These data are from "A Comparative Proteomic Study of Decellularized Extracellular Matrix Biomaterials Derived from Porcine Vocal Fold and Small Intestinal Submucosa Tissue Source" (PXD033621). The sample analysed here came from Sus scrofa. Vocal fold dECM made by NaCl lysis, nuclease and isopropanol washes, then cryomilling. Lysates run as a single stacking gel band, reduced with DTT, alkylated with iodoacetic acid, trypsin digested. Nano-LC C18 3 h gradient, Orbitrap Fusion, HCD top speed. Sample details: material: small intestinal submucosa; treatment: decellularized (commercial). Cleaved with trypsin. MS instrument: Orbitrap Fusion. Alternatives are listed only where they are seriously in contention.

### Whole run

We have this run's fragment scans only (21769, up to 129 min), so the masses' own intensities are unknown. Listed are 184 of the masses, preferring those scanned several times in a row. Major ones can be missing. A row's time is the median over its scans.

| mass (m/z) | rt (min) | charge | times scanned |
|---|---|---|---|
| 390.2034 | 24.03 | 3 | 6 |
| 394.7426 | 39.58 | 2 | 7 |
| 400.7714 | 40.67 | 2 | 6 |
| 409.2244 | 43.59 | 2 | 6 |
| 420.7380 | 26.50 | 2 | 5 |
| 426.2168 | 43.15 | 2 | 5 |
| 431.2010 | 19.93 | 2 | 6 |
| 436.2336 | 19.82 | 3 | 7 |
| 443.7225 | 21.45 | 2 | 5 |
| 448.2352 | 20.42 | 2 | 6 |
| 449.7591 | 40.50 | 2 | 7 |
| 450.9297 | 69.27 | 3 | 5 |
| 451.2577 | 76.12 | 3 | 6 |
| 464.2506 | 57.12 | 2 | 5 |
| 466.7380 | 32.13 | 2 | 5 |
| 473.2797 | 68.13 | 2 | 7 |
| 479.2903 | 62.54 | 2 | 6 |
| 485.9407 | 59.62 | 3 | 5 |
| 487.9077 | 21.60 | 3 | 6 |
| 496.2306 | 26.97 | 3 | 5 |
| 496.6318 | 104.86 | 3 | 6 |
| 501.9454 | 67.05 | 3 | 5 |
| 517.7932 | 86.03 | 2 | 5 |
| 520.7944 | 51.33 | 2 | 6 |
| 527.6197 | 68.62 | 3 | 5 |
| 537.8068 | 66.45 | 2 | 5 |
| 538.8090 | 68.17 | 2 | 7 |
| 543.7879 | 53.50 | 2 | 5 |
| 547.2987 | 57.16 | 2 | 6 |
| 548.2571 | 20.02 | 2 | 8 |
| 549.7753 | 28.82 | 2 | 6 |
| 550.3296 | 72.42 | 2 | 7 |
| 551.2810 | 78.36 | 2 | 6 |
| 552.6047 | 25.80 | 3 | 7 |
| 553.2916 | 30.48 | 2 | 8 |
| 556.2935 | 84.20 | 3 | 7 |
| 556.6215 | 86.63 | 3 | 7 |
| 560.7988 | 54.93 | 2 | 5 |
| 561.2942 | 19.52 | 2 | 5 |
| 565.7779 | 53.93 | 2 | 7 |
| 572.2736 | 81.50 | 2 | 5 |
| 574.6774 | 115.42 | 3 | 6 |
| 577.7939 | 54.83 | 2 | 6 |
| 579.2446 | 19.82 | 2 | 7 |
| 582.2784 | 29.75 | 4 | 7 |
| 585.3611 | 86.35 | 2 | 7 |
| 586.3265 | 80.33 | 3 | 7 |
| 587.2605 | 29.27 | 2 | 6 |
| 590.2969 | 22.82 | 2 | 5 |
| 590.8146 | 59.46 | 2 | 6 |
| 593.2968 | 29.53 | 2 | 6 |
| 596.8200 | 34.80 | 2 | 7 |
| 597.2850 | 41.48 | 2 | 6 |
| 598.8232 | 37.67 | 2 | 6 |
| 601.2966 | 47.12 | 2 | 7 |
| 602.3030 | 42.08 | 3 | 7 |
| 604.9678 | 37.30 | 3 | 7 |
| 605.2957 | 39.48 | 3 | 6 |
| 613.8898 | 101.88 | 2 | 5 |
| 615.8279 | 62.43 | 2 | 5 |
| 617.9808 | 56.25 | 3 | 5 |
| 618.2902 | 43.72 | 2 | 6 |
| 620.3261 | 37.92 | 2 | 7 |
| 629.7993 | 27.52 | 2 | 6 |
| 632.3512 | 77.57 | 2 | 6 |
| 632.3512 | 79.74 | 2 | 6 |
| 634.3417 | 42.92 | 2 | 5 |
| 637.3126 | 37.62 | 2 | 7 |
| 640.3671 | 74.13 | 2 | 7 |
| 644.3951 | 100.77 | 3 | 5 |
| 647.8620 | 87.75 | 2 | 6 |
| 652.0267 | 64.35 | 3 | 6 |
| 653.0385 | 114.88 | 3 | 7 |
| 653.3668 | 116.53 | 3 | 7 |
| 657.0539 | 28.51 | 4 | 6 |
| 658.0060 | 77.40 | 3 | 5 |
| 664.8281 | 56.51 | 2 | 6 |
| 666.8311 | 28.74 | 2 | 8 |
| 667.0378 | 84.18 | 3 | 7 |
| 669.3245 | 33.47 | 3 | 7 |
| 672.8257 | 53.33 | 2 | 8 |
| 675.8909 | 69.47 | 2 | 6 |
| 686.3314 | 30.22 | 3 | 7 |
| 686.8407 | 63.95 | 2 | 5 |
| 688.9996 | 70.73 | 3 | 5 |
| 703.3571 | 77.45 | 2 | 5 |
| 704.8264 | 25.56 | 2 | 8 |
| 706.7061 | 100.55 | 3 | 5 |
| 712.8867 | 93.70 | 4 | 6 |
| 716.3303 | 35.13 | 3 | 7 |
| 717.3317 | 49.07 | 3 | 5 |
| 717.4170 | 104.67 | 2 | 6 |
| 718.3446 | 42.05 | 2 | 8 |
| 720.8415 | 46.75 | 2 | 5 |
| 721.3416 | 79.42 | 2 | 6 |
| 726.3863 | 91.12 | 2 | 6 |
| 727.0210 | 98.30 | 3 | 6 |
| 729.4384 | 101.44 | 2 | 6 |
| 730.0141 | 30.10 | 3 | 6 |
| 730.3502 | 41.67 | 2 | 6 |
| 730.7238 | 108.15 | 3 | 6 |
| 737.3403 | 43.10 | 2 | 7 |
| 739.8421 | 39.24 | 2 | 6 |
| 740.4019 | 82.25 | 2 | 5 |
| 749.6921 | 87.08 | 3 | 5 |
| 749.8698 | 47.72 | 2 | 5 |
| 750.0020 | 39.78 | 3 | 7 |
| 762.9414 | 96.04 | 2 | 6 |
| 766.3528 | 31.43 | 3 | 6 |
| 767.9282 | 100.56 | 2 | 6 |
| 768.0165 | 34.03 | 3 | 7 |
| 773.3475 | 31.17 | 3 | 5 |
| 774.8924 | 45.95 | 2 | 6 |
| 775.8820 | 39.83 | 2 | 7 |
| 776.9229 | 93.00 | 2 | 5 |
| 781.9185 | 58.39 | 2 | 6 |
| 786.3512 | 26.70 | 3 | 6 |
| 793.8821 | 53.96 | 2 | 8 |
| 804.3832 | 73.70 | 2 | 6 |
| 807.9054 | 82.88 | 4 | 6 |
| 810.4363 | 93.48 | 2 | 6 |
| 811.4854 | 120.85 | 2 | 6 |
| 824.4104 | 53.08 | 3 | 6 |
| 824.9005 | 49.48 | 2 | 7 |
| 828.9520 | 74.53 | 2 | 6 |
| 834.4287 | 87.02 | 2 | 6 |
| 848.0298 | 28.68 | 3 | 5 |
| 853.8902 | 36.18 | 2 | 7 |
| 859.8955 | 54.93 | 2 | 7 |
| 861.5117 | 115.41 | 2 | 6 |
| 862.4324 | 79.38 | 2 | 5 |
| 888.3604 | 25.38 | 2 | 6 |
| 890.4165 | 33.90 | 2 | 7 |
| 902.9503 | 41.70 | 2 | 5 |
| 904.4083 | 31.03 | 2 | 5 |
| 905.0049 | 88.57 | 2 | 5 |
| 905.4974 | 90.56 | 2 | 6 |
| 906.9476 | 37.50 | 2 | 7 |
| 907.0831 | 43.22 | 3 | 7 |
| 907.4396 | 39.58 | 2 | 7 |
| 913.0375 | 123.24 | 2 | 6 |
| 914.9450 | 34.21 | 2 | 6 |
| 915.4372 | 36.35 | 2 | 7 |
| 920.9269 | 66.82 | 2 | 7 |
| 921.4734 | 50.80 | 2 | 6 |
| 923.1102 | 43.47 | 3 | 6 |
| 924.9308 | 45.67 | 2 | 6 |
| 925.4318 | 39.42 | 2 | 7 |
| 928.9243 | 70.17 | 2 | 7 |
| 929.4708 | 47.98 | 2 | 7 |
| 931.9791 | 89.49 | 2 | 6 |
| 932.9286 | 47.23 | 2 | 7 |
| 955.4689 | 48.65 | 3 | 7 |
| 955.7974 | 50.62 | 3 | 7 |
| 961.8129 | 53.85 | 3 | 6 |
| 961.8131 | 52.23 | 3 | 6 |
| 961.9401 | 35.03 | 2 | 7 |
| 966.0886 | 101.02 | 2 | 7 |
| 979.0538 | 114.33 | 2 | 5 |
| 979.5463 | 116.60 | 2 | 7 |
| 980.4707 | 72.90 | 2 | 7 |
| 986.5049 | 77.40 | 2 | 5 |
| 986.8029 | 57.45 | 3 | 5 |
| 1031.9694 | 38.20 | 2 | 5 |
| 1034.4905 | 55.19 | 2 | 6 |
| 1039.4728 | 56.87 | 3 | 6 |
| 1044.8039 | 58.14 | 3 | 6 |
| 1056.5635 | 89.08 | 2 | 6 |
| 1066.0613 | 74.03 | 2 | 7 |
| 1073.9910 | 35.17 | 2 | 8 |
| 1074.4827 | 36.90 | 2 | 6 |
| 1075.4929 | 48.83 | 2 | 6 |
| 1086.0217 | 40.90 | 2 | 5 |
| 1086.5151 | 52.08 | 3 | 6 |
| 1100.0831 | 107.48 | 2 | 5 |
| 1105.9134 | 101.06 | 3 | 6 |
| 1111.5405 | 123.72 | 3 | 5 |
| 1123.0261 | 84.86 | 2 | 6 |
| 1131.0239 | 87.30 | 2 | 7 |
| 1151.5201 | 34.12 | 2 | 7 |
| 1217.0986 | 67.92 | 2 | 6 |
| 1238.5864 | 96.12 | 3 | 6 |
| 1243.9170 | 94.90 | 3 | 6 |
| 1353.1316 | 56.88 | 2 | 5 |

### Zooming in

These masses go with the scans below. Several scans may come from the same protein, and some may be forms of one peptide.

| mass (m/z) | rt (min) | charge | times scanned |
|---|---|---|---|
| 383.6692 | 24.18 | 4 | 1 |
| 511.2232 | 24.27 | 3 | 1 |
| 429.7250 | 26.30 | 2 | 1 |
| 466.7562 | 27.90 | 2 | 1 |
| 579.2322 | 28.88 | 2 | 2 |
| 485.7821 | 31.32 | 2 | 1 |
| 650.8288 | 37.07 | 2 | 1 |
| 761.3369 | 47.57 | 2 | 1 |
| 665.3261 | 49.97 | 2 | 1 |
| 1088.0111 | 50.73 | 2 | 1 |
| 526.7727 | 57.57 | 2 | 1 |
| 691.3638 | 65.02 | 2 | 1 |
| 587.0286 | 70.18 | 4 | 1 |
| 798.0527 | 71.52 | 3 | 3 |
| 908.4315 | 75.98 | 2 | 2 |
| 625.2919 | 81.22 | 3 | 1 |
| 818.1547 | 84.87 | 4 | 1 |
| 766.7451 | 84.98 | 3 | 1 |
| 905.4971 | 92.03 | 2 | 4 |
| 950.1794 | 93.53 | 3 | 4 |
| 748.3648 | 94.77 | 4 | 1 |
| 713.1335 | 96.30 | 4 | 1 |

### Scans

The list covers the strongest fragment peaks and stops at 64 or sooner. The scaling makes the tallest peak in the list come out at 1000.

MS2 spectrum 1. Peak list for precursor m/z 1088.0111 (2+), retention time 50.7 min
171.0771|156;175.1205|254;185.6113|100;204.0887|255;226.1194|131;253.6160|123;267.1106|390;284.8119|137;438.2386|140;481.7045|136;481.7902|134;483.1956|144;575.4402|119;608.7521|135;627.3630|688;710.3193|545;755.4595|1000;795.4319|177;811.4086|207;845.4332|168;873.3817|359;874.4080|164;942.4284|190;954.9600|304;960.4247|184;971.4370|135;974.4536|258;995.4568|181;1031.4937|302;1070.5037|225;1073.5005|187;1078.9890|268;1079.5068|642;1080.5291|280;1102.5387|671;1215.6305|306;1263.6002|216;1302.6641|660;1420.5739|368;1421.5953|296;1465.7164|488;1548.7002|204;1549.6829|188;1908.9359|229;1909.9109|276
Suggested sequence: HESENLYSIAC[Carboxymethyl]DKPQQVR (very strong)
Source protein: Collagen alpha-2(VI) chain (A0A480W6C8)
Fragment matches:
175.12 y(1)
226.12 internal PQ
267.11 b(2)
483.20 b(4)
627.36 y(5)
710.32 b(6)
755.46 y(6)
873.38 b(7)
942.43 b(16)-H2O 2+
954.96 y(16) 2+
960.42 b(8)
1031.49 y(8)
1073.50 b(9)
1079.51 precursor-NH3 2+
1102.54 y(9)
1215.63 y(10)
1302.66 y(11)
1420.57 b(12)
1465.72 y(12)
1548.70 b(13)
1908.94 y(16)

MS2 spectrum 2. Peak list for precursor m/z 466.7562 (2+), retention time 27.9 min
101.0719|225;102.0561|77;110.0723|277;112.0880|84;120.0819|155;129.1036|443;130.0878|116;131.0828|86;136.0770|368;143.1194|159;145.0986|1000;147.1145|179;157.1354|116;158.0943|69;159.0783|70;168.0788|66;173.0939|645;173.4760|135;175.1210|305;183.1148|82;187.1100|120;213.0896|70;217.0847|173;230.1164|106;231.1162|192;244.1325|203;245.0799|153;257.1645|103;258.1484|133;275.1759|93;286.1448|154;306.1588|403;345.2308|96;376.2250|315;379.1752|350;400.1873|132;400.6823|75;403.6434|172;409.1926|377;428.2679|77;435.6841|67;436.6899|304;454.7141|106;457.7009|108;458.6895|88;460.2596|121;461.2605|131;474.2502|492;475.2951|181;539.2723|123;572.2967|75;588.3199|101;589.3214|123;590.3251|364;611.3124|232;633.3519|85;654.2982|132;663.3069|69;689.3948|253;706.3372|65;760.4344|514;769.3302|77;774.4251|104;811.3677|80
Suggested sequence: TAAVDVTQK (very strong)
Source protein: Apolipoprotein F (A0A4X1W7I8)
Fragment matches:
101.07 imm(Q)
129.10 y(1)-H2O
130.09 y(1)-NH3
145.10 a(2)
147.11 y(1)
173.09 b(2)
244.13 b(3)
257.16 y(2)-H2O
258.15 y(2)-NH3
275.18 y(2)
286.14 internal AVD
376.23 y(3)
475.30 y(4)
590.33 y(5)
689.39 y(6)
760.43 y(7)

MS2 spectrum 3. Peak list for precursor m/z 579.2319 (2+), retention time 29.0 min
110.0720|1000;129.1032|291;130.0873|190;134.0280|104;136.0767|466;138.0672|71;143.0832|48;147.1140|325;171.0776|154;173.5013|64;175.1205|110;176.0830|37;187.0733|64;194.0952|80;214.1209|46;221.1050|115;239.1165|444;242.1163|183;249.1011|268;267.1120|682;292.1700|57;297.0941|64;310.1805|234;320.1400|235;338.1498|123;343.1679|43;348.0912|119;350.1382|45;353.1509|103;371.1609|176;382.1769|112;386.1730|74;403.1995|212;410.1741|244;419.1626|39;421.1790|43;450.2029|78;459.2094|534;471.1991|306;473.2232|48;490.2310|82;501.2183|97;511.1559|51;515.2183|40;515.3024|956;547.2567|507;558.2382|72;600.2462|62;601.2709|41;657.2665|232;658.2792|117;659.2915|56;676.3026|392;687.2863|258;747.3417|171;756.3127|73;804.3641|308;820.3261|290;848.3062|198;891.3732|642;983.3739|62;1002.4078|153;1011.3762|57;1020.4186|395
Suggested sequence: HEAYGEC[Carboxymethyl]YK (very strong)
Source protein: Collagen alpha-2(VI) chain (A0A480W6C8)
Fragment matches:
110.07 imm(H)
129.10 y(1)-H2O
130.09 y(1)-NH3
136.08 imm(Y)
147.11 y(1)
187.07 internal GE
239.12 a(2)
249.10 b(2)-H2O
267.11 b(2)
292.17 y(2)-H2O
310.18 y(2)
320.14 b(3)-H2O
338.15 b(3)
348.09 internal GEC[Carboxymethyl]
350.14 internal YGE
421.18 internal EAYG
471.20 y(3)
473.22 a(4)
501.22 b(4)
511.16 internal YGEC[Carboxymethyl]
558.24 b(5)
600.25 y(4)
657.27 y(5)
659.29 a(6)
687.29 b(6)
820.33 y(6)
848.31 b(7)
891.37 y(7)
983.37 a(8)
1002.41 y(8)-H2O
1011.38 b(8)
1020.42 y(8)

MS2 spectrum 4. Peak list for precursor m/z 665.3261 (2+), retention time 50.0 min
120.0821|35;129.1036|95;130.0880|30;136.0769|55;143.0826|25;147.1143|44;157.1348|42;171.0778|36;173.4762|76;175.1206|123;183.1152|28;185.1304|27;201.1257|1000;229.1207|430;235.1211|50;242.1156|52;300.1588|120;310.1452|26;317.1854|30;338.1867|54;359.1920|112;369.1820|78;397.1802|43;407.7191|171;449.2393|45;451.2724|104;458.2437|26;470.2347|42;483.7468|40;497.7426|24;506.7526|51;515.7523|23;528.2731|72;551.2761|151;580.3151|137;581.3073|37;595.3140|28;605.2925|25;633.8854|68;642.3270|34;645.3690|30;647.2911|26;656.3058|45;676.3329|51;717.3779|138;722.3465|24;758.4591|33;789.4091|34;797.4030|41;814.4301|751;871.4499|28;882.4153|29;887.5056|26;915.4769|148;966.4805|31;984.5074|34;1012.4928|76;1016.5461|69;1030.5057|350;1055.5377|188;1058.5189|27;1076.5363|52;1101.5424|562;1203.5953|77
Suggested sequence: DIAS[Formyl]TPHELYR (strong)
Source protein: Collagen alpha-2(VI) chain (A0A480W6C8)
Fragment matches:
136.08 imm(Y)
157.13 internal IA-CO
175.12 y(1)
185.13 internal IA
201.13 a(2)
229.12 b(2)
235.12 internal PH
300.16 b(3)
338.19 y(2)
359.19 y(5) 2+
397.18 b(4)-H2O
407.72 y(6) 2+
449.24 y(7)-H2O 2+
451.27 y(3)
458.24 y(7) 2+
506.75 y(8)-H2O 2+
515.75 y(8) 2+
551.28 y(9) 2+
580.32 y(4)
717.38 y(5)
797.40 y(6)-NH3
814.43 y(6)
915.48 y(7)
1012.49 y(8)-H2O
1030.51 y(8)
1101.54 y(9)

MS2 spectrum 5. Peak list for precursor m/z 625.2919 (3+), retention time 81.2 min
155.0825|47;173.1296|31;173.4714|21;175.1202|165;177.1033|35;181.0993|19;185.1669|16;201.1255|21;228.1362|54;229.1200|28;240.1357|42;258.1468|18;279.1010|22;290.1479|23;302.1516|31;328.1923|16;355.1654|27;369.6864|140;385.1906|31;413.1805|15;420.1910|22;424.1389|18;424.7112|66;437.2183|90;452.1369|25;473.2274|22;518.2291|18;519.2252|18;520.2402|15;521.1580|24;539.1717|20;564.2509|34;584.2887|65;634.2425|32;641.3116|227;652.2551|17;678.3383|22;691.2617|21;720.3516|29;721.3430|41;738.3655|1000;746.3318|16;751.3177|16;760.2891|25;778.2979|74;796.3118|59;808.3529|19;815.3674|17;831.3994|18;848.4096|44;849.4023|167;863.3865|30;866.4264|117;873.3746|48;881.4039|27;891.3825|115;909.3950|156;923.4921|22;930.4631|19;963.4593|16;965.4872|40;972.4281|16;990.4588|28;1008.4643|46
Suggested sequence: no peptide assigned

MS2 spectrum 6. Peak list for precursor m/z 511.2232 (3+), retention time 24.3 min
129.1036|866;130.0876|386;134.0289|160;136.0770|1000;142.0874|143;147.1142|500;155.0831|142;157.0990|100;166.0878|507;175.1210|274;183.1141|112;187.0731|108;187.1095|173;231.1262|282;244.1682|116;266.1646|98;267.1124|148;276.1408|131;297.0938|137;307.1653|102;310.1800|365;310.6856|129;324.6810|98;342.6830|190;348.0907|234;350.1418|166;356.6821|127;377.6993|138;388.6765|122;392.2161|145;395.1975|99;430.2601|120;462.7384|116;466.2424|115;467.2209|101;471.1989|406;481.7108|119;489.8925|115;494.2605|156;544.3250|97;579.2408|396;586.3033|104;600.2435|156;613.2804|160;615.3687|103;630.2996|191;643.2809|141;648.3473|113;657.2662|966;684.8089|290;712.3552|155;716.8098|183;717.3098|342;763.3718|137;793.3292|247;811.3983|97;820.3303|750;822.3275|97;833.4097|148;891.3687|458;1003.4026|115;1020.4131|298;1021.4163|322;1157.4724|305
Compared with scan 3, the neutral mass is about 374.20 Da heavier. Shared peaks include that scan's y(1), y(2), y(3), y(4), y(5), y(6), y(7) and y(8). Shifted by that mass: that scan's b(3) to 712.36 (b(6) here).
Suggested sequence: VM[Oxidation]KHEAYGEC[Carboxymethyl]YK (very strong)
Source protein: Collagen alpha-2(VI) chain (A0A480W6C8)
Fragment matches:
129.10 y(1)-H2O
130.09 y(1)-NH3
136.08 imm(Y)
147.11 y(1)
183.11 b(2)-CH4SO
187.07 internal GE
266.16 internal KH
267.11 internal HE
276.14 internal M[Oxidation]K
310.18 y(2)
348.09 internal GEC[Carboxymethyl]
350.14 internal YGE
356.68 b(6) 2+
471.20 y(3)
494.26 b(4)-H2O
579.24 y(9) 2+
600.24 y(4)
643.28 y(10) 2+
657.27 y(5)
684.81 y(11)-CH4SO 2+
712.36 b(6)
716.81 y(11) 2+
820.33 y(6)
891.37 y(7)
1020.41 y(8)
1021.42 y(8) isotope
1157.47 y(9)

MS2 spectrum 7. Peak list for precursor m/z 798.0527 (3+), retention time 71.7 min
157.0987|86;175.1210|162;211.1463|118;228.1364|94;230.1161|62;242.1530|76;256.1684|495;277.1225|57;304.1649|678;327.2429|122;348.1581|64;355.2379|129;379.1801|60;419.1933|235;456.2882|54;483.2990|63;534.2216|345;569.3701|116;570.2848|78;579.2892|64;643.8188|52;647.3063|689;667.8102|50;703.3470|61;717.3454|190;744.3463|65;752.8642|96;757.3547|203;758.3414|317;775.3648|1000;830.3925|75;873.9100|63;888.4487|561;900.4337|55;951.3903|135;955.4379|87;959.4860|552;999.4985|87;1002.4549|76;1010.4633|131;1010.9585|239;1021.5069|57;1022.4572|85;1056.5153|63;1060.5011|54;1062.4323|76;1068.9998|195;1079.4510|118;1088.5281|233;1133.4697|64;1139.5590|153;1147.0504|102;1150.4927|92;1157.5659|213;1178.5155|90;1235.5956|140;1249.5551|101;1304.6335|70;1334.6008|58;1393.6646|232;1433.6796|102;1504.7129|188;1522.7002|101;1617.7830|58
Suggested sequence: VGVVQYSHEGTFEAIQLDDER (very strong)
Source protein: Collagen alpha-2(VI) chain (A0A480W6C8)
Fragment matches:
157.10 b(2)
175.12 y(1)
228.14 internal VQ
242.15 internal IQ
256.17 b(3)
277.12 internal FE
304.16 y(2)
327.24 a(4)
348.16 internal FEA
355.24 b(4)
379.18 y(6)-H2O 2+
419.19 y(3)
483.30 b(5)
534.22 y(4)
570.28 b(11)-H2O 2+
579.29 b(11) 2+
643.82 b(12)-H2O 2+
647.31 y(5)
717.35 b(13) 2+
744.35 b(14)-NH3 2+
752.86 b(14) 2+
757.35 y(6)-H2O
758.34 y(6)-NH3
775.36 y(6)
830.39 y(14) 2+
873.91 y(15) 2+
888.45 y(7)
955.44 y(16) 2+
959.49 y(8)
999.50 b(9)
1010.46 y(17)-H2O 2+
1010.96 y(17)-NH3 2+
1056.52 b(10)
1060.50 y(18)-NH3 2+
1069.00 y(18) 2+
1088.53 y(9)
1139.56 b(11)-H2O
1147.05 y(20) 2+
1157.57 b(11)
1235.60 y(10)
1304.63 b(12)
1393.66 y(12)
1433.68 b(13)
1504.71 b(14)
1522.70 y(13)
1617.78 b(15)

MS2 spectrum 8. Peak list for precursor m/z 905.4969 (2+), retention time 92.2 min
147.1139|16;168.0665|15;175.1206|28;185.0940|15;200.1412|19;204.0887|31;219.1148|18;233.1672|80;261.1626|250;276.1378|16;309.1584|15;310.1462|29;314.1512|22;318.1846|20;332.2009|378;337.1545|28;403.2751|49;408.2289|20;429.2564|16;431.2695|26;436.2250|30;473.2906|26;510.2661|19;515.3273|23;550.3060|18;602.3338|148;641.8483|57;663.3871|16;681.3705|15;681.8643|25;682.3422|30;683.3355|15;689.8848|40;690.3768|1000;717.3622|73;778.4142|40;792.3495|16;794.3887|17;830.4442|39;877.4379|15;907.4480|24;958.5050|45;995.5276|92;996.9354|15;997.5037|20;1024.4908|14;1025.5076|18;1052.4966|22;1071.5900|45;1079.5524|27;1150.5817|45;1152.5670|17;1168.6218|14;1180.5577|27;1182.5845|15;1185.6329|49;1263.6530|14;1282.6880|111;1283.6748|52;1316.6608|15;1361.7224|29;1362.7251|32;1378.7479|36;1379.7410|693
Suggested sequence: LFAVPPNLQLN[Deamidated]EQGLR (very strong)
Source protein: Collagen alpha-2(VI) chain (A0A480W6C8)
Fragment matches:
175.12 y(1)
219.11 internal FA
233.17 a(2)
261.16 b(2)
309.16 internal PPN
318.18 internal FAV
332.20 b(3)
403.28 a(4)
408.23 internal VPPN
431.27 b(4)
473.29 y(4)
550.31 internal PPNLQ
602.33 y(5)
641.85 y(11) 2+
663.39 internal PPNLQL
681.37 y(12)-H2O 2+
681.86 y(12)-NH3 2+
690.38 y(12) 2+
717.36 y(6)
830.44 y(7)
958.51 y(8)
1071.59 y(9)
1185.63 y(10)
1282.69 y(11)
1361.72 y(12)-H2O
1362.73 y(12)-NH3
1379.74 y(12)

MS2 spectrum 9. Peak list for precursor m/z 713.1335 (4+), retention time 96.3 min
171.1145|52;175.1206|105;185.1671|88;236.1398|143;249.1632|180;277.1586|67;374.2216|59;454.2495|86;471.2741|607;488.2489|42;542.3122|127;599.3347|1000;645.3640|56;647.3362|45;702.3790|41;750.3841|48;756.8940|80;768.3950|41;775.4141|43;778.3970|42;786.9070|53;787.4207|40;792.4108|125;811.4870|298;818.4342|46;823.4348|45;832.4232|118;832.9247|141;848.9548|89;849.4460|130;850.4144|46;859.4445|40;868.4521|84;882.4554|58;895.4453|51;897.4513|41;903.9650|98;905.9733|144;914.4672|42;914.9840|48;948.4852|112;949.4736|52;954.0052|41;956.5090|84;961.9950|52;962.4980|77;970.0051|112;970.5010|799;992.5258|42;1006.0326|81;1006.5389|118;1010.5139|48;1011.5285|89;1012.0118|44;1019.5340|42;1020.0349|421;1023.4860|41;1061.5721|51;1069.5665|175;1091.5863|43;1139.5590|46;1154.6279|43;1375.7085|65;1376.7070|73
Suggested sequence: YLNSFSHVGTGIVHAINQ[Deamidated]VVLGAPAGAR (moderate); else YLNSFSHVGTGIVHAIN[Deamidated]QVVLGAPAGAR (very weak)
Too few site-determining ions to place the modification firmly.
Source protein: Collagen alpha-2(VI) chain (A0A480W6C8)
Fragment matches (top candidate):
171.11 internal GI
175.12 y(1)
236.14 y(5) 2+
249.16 a(2)
277.16 b(2)
374.22 y(4)
454.25 y(5)-NH3
471.27 y(5)
542.31 y(6)
599.33 y(7)
647.34 b(18) 3+
756.89 b(14) 2+
792.41 b(15) 2+
811.49 y(9)
848.95 b(16) 2+
905.97 b(17) 2+
962.00 b(18)-NH3 2+
962.50 b(18)-NH3 2+ isotope
970.50 b(18) 2+
1011.53 b(19)-NH3 2+
1020.03 b(19) 2+
1069.57 b(20) 2+
1154.63 b(22) 2+
1375.71 b(13)
1376.71 b(13) isotope

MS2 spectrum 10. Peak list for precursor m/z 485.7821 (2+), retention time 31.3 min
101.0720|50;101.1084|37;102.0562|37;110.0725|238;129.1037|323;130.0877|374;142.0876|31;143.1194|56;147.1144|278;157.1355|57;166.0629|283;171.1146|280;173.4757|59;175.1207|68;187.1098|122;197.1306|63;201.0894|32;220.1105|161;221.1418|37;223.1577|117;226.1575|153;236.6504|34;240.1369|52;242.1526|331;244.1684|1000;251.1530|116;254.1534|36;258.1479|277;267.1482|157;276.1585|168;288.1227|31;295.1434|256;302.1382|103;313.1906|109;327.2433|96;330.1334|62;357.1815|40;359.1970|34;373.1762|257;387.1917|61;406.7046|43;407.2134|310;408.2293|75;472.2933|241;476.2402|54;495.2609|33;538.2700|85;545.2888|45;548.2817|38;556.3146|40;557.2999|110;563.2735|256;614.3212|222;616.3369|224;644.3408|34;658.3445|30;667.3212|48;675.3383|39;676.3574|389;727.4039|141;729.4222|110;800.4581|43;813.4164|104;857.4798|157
Suggested sequence: LGAIAK[Carboxymethyl]DPK (moderate)
Source protein: Collagen alpha-2(VI) chain (A0A480W6C8), if the peptide is right
Fragment matches:
101.11 imm(K)
129.10 y(1)-H2O
130.09 y(1)-NH3
143.12 a(2)
147.11 y(1)
171.11 b(2)
226.16 y(2)-H2O
242.15 b(3)
244.17 y(2)
313.19 internal GAIA
359.20 y(3)
373.18 internal AK[Carboxymethyl]D
616.34 y(5)
727.40 b(7)
729.42 y(6)
800.46 y(7)
857.48 y(8)

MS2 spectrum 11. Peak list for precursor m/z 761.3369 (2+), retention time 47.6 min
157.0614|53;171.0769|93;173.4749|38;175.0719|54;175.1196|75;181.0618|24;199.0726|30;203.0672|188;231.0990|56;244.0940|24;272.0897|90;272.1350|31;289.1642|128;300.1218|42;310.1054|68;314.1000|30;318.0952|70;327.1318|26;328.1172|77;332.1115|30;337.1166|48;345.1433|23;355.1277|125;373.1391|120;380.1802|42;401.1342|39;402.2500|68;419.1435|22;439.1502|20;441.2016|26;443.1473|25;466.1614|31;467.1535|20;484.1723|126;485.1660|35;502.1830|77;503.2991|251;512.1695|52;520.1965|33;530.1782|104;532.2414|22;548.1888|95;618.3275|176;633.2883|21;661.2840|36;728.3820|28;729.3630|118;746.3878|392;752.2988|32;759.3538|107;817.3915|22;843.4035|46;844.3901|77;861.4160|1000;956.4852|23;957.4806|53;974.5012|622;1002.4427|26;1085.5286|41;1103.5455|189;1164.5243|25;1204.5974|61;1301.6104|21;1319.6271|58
Suggested sequence: SDS[Formyl]TEIDQDTINR (strong)
Source protein: Collagen alpha-2(VI) chain (A0A480W6C8)
Fragment matches:
175.07 a(2)
175.12 y(1)
203.07 b(2)
231.10 internal TE
244.09 internal DQ
272.14 y(2)-NH3
289.16 y(2)
314.10 internal DS[Formyl]T-H2O
318.10 b(3)
327.13 internal QDT-H2O
332.11 internal DS[Formyl]T
345.14 internal QDT
401.13 b(4)-H2O
402.25 y(3)
419.14 b(4)
503.30 y(4)
520.20 a(5)
530.18 b(5)-H2O
548.19 b(5)
618.33 y(5)
728.38 y(6)-H2O
729.36 y(6)-NH3
746.39 y(6)
843.40 y(7)-H2O
844.39 y(7)-NH3
861.42 y(7)
956.49 y(8)-H2O
957.48 y(8)-NH3
974.50 y(8)
1085.53 y(9)-H2O
1103.55 y(9)
1204.60 y(10)
1301.61 y(11)-H2O
1319.63 y(11)

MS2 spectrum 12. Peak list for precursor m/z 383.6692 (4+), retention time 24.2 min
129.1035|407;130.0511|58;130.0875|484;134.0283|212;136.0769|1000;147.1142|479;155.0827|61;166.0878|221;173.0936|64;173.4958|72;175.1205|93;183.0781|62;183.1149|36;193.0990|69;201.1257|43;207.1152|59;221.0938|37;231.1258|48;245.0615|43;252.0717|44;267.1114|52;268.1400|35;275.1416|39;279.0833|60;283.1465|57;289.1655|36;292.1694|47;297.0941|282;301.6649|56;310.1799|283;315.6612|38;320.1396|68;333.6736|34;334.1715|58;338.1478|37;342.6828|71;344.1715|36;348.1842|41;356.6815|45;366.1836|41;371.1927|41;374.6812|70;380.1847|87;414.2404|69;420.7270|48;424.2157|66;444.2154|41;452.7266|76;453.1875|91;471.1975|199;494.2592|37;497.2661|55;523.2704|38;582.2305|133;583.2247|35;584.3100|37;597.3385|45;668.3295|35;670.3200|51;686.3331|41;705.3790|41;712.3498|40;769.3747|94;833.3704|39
The same neutral mass as scan 6, in a different charge state and at about the same time. The peaks in common include scan 6's b(6), b(6) 2+, y(1), y(2) and y(3).
Suggested sequence: VM[Oxidation]KHEAYGEC[Carboxymethyl]YK (strong)
Source protein: Collagen alpha-2(VI) chain (A0A480W6C8)
Fragment matches:
129.10 y(1)-H2O
130.09 y(1)-NH3
136.08 imm(Y)
147.11 y(1)
183.11 b(2)-CH4SO
193.10 internal YG-CO
221.09 internal YG
267.11 internal HE
292.17 y(2)-H2O
310.18 y(2)
320.14 internal HEA-H2O
338.15 internal HEA
356.68 b(6) 2+
453.19 y(3)-H2O
471.20 y(3)
494.26 b(4)-H2O
582.23 y(4)-H2O
583.22 y(4)-NH3
712.35 b(6)

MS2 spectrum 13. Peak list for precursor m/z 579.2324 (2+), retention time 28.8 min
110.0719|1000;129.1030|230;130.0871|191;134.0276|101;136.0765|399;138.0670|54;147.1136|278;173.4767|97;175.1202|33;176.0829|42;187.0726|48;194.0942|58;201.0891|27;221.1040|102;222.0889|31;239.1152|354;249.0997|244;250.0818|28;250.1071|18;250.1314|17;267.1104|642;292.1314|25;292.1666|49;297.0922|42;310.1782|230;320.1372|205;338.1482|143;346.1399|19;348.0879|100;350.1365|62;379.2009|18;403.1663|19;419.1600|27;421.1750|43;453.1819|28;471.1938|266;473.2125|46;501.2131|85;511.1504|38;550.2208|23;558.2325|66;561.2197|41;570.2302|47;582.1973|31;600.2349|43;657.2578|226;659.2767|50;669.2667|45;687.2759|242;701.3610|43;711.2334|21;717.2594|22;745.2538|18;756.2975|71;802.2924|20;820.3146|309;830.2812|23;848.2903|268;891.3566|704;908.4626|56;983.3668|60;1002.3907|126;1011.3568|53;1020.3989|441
Same precursor as scan 3 and at about the same time. Recurring here: that scan's y(1), y(2), y(3), y(4), y(5), y(6), y(7) and y(8).
Suggested sequence: HEAYGEC[Carboxymethyl]YK (very strong)
Source protein: Collagen alpha-2(VI) chain (A0A480W6C8)
Fragment matches:
110.07 imm(H)
129.10 y(1)-H2O
130.09 y(1)-NH3
136.08 imm(Y)
147.11 y(1)
187.07 internal GE
201.09 internal EA
239.12 a(2)
249.10 b(2)-H2O
267.11 b(2)
292.13 internal AYG
292.17 y(2)-H2O
310.18 y(2)
320.14 b(3)-H2O
338.15 b(3)
348.09 internal GEC[Carboxymethyl]
350.14 internal YGE
421.18 internal EAYG
453.18 y(3)-H2O
471.19 y(3)
501.21 b(4)
511.15 internal YGEC[Carboxymethyl]
558.23 b(5)
570.23 precursor-H2O 2+
600.23 y(4)
657.26 y(5)
659.28 a(6)
669.27 b(6)-H2O
687.28 b(6)
820.31 y(6)
830.28 b(7)-H2O
848.29 b(7)
891.36 y(7)
983.37 a(8)
1002.39 y(8)-H2O
1011.36 b(8)
1020.40 y(8)

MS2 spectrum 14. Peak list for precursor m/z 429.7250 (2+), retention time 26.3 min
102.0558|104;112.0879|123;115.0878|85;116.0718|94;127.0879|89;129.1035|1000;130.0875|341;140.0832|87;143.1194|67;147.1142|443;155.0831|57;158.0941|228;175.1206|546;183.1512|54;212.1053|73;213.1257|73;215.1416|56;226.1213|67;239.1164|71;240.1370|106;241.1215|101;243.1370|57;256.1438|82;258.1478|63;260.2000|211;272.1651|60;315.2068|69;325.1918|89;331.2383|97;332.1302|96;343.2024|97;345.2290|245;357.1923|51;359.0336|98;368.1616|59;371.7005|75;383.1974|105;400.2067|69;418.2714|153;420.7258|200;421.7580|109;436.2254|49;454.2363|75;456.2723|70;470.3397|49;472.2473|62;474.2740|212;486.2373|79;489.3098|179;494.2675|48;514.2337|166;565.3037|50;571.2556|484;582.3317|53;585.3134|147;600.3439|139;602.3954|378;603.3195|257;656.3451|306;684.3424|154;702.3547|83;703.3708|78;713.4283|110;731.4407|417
Suggested sequence: [Formyl]-AREEGIR (moderate)
Source protein: Collagen alpha-2(VI) chain (A0A480W6C8), if the peptide is right
Fragment matches:
102.06 imm(E)
112.09 imm(R-NH3)
158.09 y(1)-NH3
175.12 y(1)
239.12 b(2)-NH3
256.14 b(2)
345.23 y(3)
357.19 a(3)
368.16 b(3)-NH3
371.70 y(6)-NH3 2+
420.73 precursor-H2O 2+
474.27 y(4)
486.24 a(4)
514.23 b(4)
571.26 b(5)
585.31 y(5)-H2O
603.32 y(5)
656.35 a(6)
684.34 b(6)

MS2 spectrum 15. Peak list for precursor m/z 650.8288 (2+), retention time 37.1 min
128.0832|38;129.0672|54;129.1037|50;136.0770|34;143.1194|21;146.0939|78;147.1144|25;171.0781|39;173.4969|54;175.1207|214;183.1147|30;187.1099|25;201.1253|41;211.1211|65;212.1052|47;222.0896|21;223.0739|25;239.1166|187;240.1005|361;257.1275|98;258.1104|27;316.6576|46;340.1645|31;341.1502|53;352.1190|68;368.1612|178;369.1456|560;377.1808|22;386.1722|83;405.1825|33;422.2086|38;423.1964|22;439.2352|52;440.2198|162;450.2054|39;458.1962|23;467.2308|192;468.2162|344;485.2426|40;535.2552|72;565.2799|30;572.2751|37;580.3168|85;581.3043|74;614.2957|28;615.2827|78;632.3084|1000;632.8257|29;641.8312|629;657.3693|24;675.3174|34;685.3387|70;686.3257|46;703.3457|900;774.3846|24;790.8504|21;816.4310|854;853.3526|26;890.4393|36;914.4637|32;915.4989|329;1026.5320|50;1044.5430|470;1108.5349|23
Suggested sequence: QQEVIAPGTSDR (very strong)
Source protein: Collagen alpha-2(VI) chain (A0A480W6C8)
Fragment matches:
175.12 y(1)
239.12 b(2)-H2O
240.10 b(2)-NH3
257.13 b(2)
258.11 internal QE
316.66 y(6) 2+
368.16 b(3)-H2O
369.15 b(3)-NH3
377.18 y(3)
386.17 b(3)
458.20 internal PGTSD
467.23 b(4)-H2O
468.22 b(4)-NH3
485.24 b(4)
535.26 y(5)
580.32 b(5)-H2O
581.30 b(5)-NH3
614.30 y(6)-H2O
615.28 y(6)-NH3
632.31 y(6)
641.83 precursor-H2O 2+
685.34 y(7)-H2O
686.33 y(7)-NH3
703.35 y(7)
816.43 y(8)
915.50 y(9)
1026.53 y(10)-H2O
1044.54 y(10)
1108.53 b(11)-H2O

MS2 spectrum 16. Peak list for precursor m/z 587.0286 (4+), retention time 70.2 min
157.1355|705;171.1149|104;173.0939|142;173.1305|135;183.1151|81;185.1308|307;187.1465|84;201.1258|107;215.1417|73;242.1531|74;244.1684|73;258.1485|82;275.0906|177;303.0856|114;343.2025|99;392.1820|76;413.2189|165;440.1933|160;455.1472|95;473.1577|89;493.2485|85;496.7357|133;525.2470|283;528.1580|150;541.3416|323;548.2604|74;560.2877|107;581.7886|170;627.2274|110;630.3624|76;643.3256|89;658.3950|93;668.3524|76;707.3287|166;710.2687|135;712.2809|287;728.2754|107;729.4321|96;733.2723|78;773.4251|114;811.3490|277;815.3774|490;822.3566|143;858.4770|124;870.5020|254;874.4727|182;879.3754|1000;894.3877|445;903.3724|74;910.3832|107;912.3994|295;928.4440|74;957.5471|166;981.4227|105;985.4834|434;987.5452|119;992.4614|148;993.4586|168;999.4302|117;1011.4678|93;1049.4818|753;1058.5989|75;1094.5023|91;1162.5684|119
Suggested sequence: ALC[Carboxymethyl]NHDVTVTAIGIGDM[Oxidation]FHEK (very strong)
Source protein: Collagen alpha-2(VI) chain (A0A480W6C8)
Fragment matches:
157.14 a(2)
171.11 internal IG
173.09 internal TA
173.13 internal VT-CO
183.12 internal VT-H2O
185.13 b(2)
201.13 internal VT
242.15 internal AIG
258.15 y(2)-H2O
343.20 internal TAIG
413.22 y(3)
440.19 y(7) 2+
493.25 y(9)-CH4SO 2+
496.74 y(8) 2+
525.25 y(9) 2+
528.16 internal C[Carboxymethyl]NHD
560.29 y(4)
581.79 y(10) 2+
643.33 y(5)-CH4SO
707.33 y(5)
712.28 b(6)
811.35 b(7)
815.38 y(7)-CH4SO
822.36 y(6)
879.38 y(7)
894.39 b(8)-H2O
912.40 b(8)
985.48 y(9)-CH4SO
992.46 y(8)
993.46 b(9)-H2O
1011.47 b(9)
1049.48 y(9)
1094.50 b(10)-H2O
1162.57 y(10)

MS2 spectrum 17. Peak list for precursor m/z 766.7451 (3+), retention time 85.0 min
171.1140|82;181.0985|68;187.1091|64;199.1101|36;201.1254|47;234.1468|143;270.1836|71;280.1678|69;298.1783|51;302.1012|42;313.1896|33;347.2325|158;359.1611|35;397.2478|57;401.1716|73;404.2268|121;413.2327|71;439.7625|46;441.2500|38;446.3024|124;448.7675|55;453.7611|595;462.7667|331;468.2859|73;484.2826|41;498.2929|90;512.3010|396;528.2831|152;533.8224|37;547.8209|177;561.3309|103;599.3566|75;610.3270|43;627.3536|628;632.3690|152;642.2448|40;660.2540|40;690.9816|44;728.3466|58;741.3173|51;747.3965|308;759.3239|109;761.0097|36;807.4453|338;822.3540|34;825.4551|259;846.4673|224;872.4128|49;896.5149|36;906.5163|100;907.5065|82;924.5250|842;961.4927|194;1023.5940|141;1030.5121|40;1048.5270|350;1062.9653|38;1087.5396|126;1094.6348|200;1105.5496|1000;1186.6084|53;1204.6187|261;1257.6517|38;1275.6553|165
Suggested sequence: K[Carboxymethyl]QNVVPTVVAVGSDVDADVLSK (moderate)
Source protein: Collagen alpha-2(VI) chain (A0A480W6C8), if the peptide is right
Fragment matches:
171.11 internal VA
181.10 internal PT-H2O
199.11 internal PT
201.13 internal TV
234.15 y(2)
270.18 internal VVA
280.17 internal VPT-H2O
298.18 internal VPT
302.10 internal DAD
313.19 internal NVV
347.23 y(3)
359.16 internal VGSD
397.25 internal VVPT
401.17 internal DVDA
404.23 b(7)-H2O 2+
413.23 b(7) 2+
441.25 internal QNVV
446.30 y(4)
453.76 b(8)-H2O 2+
462.77 b(8) 2+
468.29 internal PTVVA
512.30 b(9) 2+
528.28 b(4)
547.82 b(10) 2+
561.33 y(5)
599.36 a(5)
610.33 b(5)-NH3
627.35 b(5)
632.37 y(6)
747.40 y(7)
807.45 b(7)-H2O
825.46 b(7)
846.47 y(8)
906.52 b(8)-H2O
907.51 b(8)-NH3
924.53 b(8)
961.49 y(9)
1023.59 b(9)
1030.51 y(10)-H2O
1048.53 y(10)
1087.54 y(11)-H2O
1094.63 b(10)
1105.55 y(11)
1186.61 y(12)-H2O
1204.62 y(12)
1257.65 y(13)-H2O
1275.66 y(13)

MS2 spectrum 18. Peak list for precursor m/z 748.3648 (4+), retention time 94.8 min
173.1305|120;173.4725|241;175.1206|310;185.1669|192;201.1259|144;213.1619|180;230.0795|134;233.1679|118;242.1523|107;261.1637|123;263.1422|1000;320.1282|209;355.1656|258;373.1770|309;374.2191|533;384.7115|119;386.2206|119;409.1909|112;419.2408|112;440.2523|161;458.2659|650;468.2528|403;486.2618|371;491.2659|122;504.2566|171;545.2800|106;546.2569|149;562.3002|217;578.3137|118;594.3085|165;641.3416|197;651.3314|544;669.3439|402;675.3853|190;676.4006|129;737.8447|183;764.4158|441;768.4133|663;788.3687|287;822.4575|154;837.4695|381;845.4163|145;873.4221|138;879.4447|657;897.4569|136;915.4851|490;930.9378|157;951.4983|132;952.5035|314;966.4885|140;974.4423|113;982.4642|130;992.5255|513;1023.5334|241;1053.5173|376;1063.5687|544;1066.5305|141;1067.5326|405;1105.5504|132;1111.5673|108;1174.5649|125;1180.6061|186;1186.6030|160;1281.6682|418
Suggested sequence: HAELAFVFLTDGITGNESLEEAVHSM[Oxidation]R as its M+1 isotope (strong)
Source protein: Collagen alpha-2(VI) chain (A0A480W6C8)
Fragment matches:
175.12 y(1)
384.71 b(7) 2+
409.19 y(3)
504.26 b(5)-H2O
546.26 y(4)
651.33 b(12) 2+
669.34 b(6)
737.84 y(13) 2+
768.41 b(7)
788.37 y(14) 2+
845.42 y(7)
873.42 y(16) 2+
915.49 b(8)
930.94 y(17) 2+
974.44 y(8)
1023.53 y(9)-CH4SO
1174.56 y(10)

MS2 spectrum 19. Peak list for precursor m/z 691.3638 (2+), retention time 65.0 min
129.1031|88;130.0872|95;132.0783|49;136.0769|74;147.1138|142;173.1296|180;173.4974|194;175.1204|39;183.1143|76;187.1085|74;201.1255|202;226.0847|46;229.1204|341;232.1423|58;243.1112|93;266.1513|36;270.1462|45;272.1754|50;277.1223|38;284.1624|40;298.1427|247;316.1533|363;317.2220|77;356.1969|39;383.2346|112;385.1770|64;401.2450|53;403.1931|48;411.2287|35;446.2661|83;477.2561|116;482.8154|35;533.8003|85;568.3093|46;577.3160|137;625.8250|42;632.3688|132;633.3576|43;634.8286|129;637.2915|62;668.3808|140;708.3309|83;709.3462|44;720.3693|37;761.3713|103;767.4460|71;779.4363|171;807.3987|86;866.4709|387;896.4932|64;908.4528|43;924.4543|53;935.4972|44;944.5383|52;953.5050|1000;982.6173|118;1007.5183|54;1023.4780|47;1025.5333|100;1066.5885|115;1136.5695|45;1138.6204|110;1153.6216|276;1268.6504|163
Suggested sequence: IDSLSSFK[Carboxymethyl]EAVK (moderate)
Source protein: Collagen alpha-2(VI) chain (A0A480W6C8), if the peptide is right
Fragment matches:
129.10 y(1)-H2O
130.09 y(1)-NH3
147.11 y(1)
201.13 a(2)
229.12 b(2)
298.14 b(3)-H2O
316.15 b(3)
317.22 y(3)
411.23 b(4)-H2O
446.27 y(4)
477.26 y(8) 2+
533.80 y(9) 2+
568.31 y(10)-H2O 2+
577.32 y(10) 2+
625.83 y(11)-H2O 2+
632.37 y(5)
634.83 y(11) 2+
779.44 y(6)
866.47 y(7)
935.50 y(8)-H2O
953.51 y(8)
1066.59 y(9)
1136.57 b(10)
1153.62 y(10)
1268.65 y(11)

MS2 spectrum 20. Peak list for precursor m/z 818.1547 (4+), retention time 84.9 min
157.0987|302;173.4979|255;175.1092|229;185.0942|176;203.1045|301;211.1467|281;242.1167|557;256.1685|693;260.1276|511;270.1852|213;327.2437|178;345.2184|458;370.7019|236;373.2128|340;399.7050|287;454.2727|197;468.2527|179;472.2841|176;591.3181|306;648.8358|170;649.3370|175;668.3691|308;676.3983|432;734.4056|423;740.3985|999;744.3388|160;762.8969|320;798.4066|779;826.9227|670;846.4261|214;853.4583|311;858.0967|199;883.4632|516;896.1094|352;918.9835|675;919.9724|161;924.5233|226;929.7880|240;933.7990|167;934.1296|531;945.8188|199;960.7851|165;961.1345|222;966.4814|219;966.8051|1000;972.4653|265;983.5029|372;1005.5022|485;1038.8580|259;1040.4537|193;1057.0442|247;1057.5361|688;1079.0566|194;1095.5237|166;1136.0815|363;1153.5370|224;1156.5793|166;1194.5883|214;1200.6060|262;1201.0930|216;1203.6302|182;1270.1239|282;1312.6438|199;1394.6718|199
Compared with scan 7, this peptide measures about 877.45 Da heavier. Recurring here: scan 7's b(2) and b(3). Shifted by that mass, divided by the ion's charge: scan 7's y(15) 2+ to 1312.64 (y(23) 2+ here).
Suggested sequence: VGVVQYSHEGTFEAIQLDDERIDSLSSFK (very strong)
Source protein: Collagen alpha-2(VI) chain (A0A480W6C8)
Fragment matches:
157.10 b(2)
256.17 b(3)
468.25 y(4)
591.32 y(10) 2+
648.84 y(11) 2+
649.34 y(11) 2+ isotope
668.37 y(6)
762.90 y(13) 2+
826.92 y(14) 2+
846.43 y(22) 3+
883.46 y(15) 2+
918.98 y(16) 2+
929.79 y(24) 3+
972.47 y(25) 3+
983.50 y(17) 2+
1005.50 y(26) 3+
1057.04 y(18) 2+
1057.54 y(28) 3+
1136.08 y(20) 2+
1200.61 y(21) 2+
1312.64 y(23) 2+
1394.67 y(12)-NH3

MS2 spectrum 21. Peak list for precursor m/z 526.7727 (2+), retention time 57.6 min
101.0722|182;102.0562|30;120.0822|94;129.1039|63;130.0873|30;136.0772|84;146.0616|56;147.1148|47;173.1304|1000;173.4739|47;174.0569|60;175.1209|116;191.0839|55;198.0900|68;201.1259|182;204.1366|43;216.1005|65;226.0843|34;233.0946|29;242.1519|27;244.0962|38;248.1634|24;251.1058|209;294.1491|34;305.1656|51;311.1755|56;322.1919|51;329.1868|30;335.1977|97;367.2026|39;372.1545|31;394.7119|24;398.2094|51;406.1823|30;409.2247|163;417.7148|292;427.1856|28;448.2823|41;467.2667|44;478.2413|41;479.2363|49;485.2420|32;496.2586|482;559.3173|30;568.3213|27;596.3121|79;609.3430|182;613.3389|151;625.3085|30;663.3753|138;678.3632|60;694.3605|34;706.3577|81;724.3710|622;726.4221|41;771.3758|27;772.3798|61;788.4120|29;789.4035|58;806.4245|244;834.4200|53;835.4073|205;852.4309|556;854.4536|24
Suggested sequence: SLQS[Formyl]ISSFR (strong)
Source protein: Collagen alpha-2(VI) chain (A0A480W6C8)
Fragment matches:
101.07 imm(Q)
120.08 imm(F)
173.13 a(2)
175.12 y(1)
201.13 b(2)
216.10 internal QS[Formyl]-CO
226.08 internal QS[Formyl]-H2O
242.15 internal LQ
244.10 internal QS[Formyl]
305.17 y(2)-NH3
311.18 b(3)-H2O
322.19 y(2)
329.19 b(3)
409.22 y(3)
417.71 y(7)-H2O 2+
427.19 b(4)-NH3
496.26 y(4)
609.34 y(5)
706.36 y(6)-H2O
724.37 y(6)
834.42 y(7)-H2O
835.41 y(7)-NH3
852.43 y(7)

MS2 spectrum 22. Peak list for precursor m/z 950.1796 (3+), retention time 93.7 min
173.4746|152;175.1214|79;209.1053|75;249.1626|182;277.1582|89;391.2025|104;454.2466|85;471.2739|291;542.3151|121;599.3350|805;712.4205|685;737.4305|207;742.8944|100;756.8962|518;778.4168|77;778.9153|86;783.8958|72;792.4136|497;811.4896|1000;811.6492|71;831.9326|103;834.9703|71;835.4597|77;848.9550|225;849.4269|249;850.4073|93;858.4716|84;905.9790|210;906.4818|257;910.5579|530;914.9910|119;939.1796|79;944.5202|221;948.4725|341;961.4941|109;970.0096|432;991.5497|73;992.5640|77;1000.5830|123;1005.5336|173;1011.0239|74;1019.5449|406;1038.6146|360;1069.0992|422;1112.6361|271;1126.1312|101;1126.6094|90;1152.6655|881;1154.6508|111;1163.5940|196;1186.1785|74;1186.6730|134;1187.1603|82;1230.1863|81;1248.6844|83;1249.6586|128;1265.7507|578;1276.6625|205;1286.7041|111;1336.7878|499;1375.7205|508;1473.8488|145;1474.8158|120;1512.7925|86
Suggested sequence: YLNSFSHVGTGIVHAINQVVLGAPAGAR (very strong)
Source protein: Collagen alpha-2(VI) chain (A0A480W6C8)
Fragment matches:
175.12 y(1)
209.11 internal HA
249.16 a(2)
277.16 b(2)
391.20 b(3)
454.25 y(5)-NH3
471.27 y(5)
542.32 y(6)
599.34 y(7)
712.42 y(8)
737.43 y(15) 2+
756.90 b(14) 2+
783.90 b(15)-NH3 2+
792.41 b(15) 2+
811.49 y(9)
848.96 b(16) 2+
905.98 b(17) 2+
906.48 b(17) 2+ isotope
910.56 y(10)
944.52 precursor-NH3 3+
948.47 b(8)
961.49 b(18)-NH3 2+
970.01 b(18) 2+
1000.58 y(21) 2+
1011.02 b(19)-NH3 2+
1019.54 b(19) 2+
1038.61 y(11)
1112.64 y(23) 2+
1152.67 y(12)
1186.18 y(24) 2+
1186.67 y(24) 2+ isotope
1265.75 y(13)
1286.70 y(26) 2+
1336.79 y(14)
1375.72 b(13)
1473.85 y(15)
1512.79 b(14)

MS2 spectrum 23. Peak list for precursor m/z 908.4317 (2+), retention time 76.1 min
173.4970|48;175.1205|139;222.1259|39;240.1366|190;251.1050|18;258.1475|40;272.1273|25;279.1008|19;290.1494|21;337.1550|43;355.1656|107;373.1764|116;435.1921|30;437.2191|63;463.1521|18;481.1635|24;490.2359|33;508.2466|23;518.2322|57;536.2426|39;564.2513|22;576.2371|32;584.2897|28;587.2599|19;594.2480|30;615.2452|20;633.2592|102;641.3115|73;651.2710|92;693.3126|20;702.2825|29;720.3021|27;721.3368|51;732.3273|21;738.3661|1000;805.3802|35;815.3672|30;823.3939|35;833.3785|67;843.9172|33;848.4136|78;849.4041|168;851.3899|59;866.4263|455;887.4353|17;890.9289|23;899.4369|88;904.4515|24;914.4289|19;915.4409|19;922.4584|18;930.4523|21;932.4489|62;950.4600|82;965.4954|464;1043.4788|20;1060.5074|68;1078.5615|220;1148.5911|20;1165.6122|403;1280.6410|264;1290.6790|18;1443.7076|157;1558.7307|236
Suggested sequence: EKDYDSLVQPGFFDR (very strong)
Source protein: Collagen alpha-2(VI) chain (A0A480W6C8)
Fragment matches:
175.12 y(1)
240.14 b(2)-H2O
251.11 internal DY-CO
258.15 b(2)
279.10 internal DY
290.15 y(2)
355.17 b(3)-H2O
373.18 b(3)
437.22 y(3)
481.16 internal DYDS
508.25 a(4)
518.23 b(4)-H2O
536.24 b(4)
564.25 internal PGFFD
584.29 y(4)
633.26 b(5)-H2O
641.31 y(5)
651.27 b(5)
721.34 y(6)-NH3
738.37 y(6)
823.39 a(7)
833.38 b(7)-H2O
843.92 y(14) 2+
848.41 y(7)-H2O
849.40 y(7)-NH3
851.39 b(7)
866.43 y(7)
899.44 precursor-H2O 2+
922.46 a(8)
932.45 b(8)-H2O
950.46 b(8)
965.50 y(8)
1060.51 b(9)-H2O
1148.59 y(10)-NH3
1165.61 y(10)
1280.64 y(11)
1443.71 y(12)
1558.73 y(13)

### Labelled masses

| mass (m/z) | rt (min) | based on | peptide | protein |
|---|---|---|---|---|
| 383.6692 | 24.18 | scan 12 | VM[Oxidation]KHEAYGEC[Carboxymethyl]YK | Collagen alpha-2(VI) chain (A0A480W6C8) |
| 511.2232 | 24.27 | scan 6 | VM[Oxidation]KHEAYGEC[Carboxymethyl]YK | Collagen alpha-2(VI) chain (A0A480W6C8) |
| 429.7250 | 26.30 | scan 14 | [Formyl]-AREEGIR (uncertain) | Collagen alpha-2(VI) chain (A0A480W6C8), if the peptide is right |
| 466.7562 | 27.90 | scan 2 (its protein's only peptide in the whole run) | TAAVDVTQK | Apolipoprotein F (A0A4X1W7I8) (rests on one peptide) |
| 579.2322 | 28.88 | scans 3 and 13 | HEAYGEC[Carboxymethyl]YK | Collagen alpha-2(VI) chain (A0A480W6C8) |
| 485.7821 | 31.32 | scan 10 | LGAIAK[Carboxymethyl]DPK (uncertain) | Collagen alpha-2(VI) chain (A0A480W6C8), if the peptide is right |
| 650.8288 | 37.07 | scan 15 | QQEVIAPGTSDR | Collagen alpha-2(VI) chain (A0A480W6C8) |
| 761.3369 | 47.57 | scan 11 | SDS[Formyl]TEIDQDTINR | Collagen alpha-2(VI) chain (A0A480W6C8) |
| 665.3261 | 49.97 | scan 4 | DIAS[Formyl]TPHELYR | Collagen alpha-2(VI) chain (A0A480W6C8) |
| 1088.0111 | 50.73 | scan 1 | HESENLYSIAC[Carboxymethyl]DKPQQVR | Collagen alpha-2(VI) chain (A0A480W6C8) |
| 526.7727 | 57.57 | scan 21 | SLQS[Formyl]ISSFR | Collagen alpha-2(VI) chain (A0A480W6C8) |
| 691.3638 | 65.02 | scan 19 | IDSLSSFK[Carboxymethyl]EAVK (uncertain) | Collagen alpha-2(VI) chain (A0A480W6C8), if the peptide is right |
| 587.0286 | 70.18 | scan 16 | ALC[Carboxymethyl]NHDVTVTAIGIGDM[Oxidation]FHEK | Collagen alpha-2(VI) chain (A0A480W6C8) |
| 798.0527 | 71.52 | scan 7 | VGVVQYSHEGTFEAIQLDDER | Collagen alpha-2(VI) chain (A0A480W6C8) |
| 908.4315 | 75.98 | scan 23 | EKDYDSLVQPGFFDR | Collagen alpha-2(VI) chain (A0A480W6C8) |
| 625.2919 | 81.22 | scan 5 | unlabelled | - |
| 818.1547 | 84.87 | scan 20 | VGVVQYSHEGTFEAIQLDDERIDSLSSFK | Collagen alpha-2(VI) chain (A0A480W6C8) |
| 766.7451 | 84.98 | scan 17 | K[Carboxymethyl]QNVVPTVVAVGSDVDADVLSK (uncertain) | Collagen alpha-2(VI) chain (A0A480W6C8), if the peptide is right |
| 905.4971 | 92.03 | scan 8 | LFAVPPNLQLN[Deamidated]EQGLR | Collagen alpha-2(VI) chain (A0A480W6C8) |
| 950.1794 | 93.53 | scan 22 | YLNSFSHVGTGIVHAINQVVLGAPAGAR | Collagen alpha-2(VI) chain (A0A480W6C8) |
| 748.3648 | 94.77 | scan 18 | HAELAFVFLTDGITGNESLEEAVHSM[Oxidation]R as its M+1 isotope | Collagen alpha-2(VI) chain (A0A480W6C8) |
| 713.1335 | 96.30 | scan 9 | YLNSFSHVGTGIVHAINQ[Deamidated]VVLGAPAGAR (site uncertain) | Collagen alpha-2(VI) chain (A0A480W6C8) |

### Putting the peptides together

- Scans 1, 3, 4, 6, 7, 8, 9, 11, 12, 13, 15, 16, 18, 20, 21, 22 and 23: 14 peptides of Collagen alpha-2(VI) chain (A0A480W6C8). These scans cover residues 31-42, 129-137, 195-221, 229-241, 245-256, 668-696, 754-792, 918-945, 947-973 and 1007-1021 of its 1027 residues. Scans 10, 14, 17 and 19 may belong here too.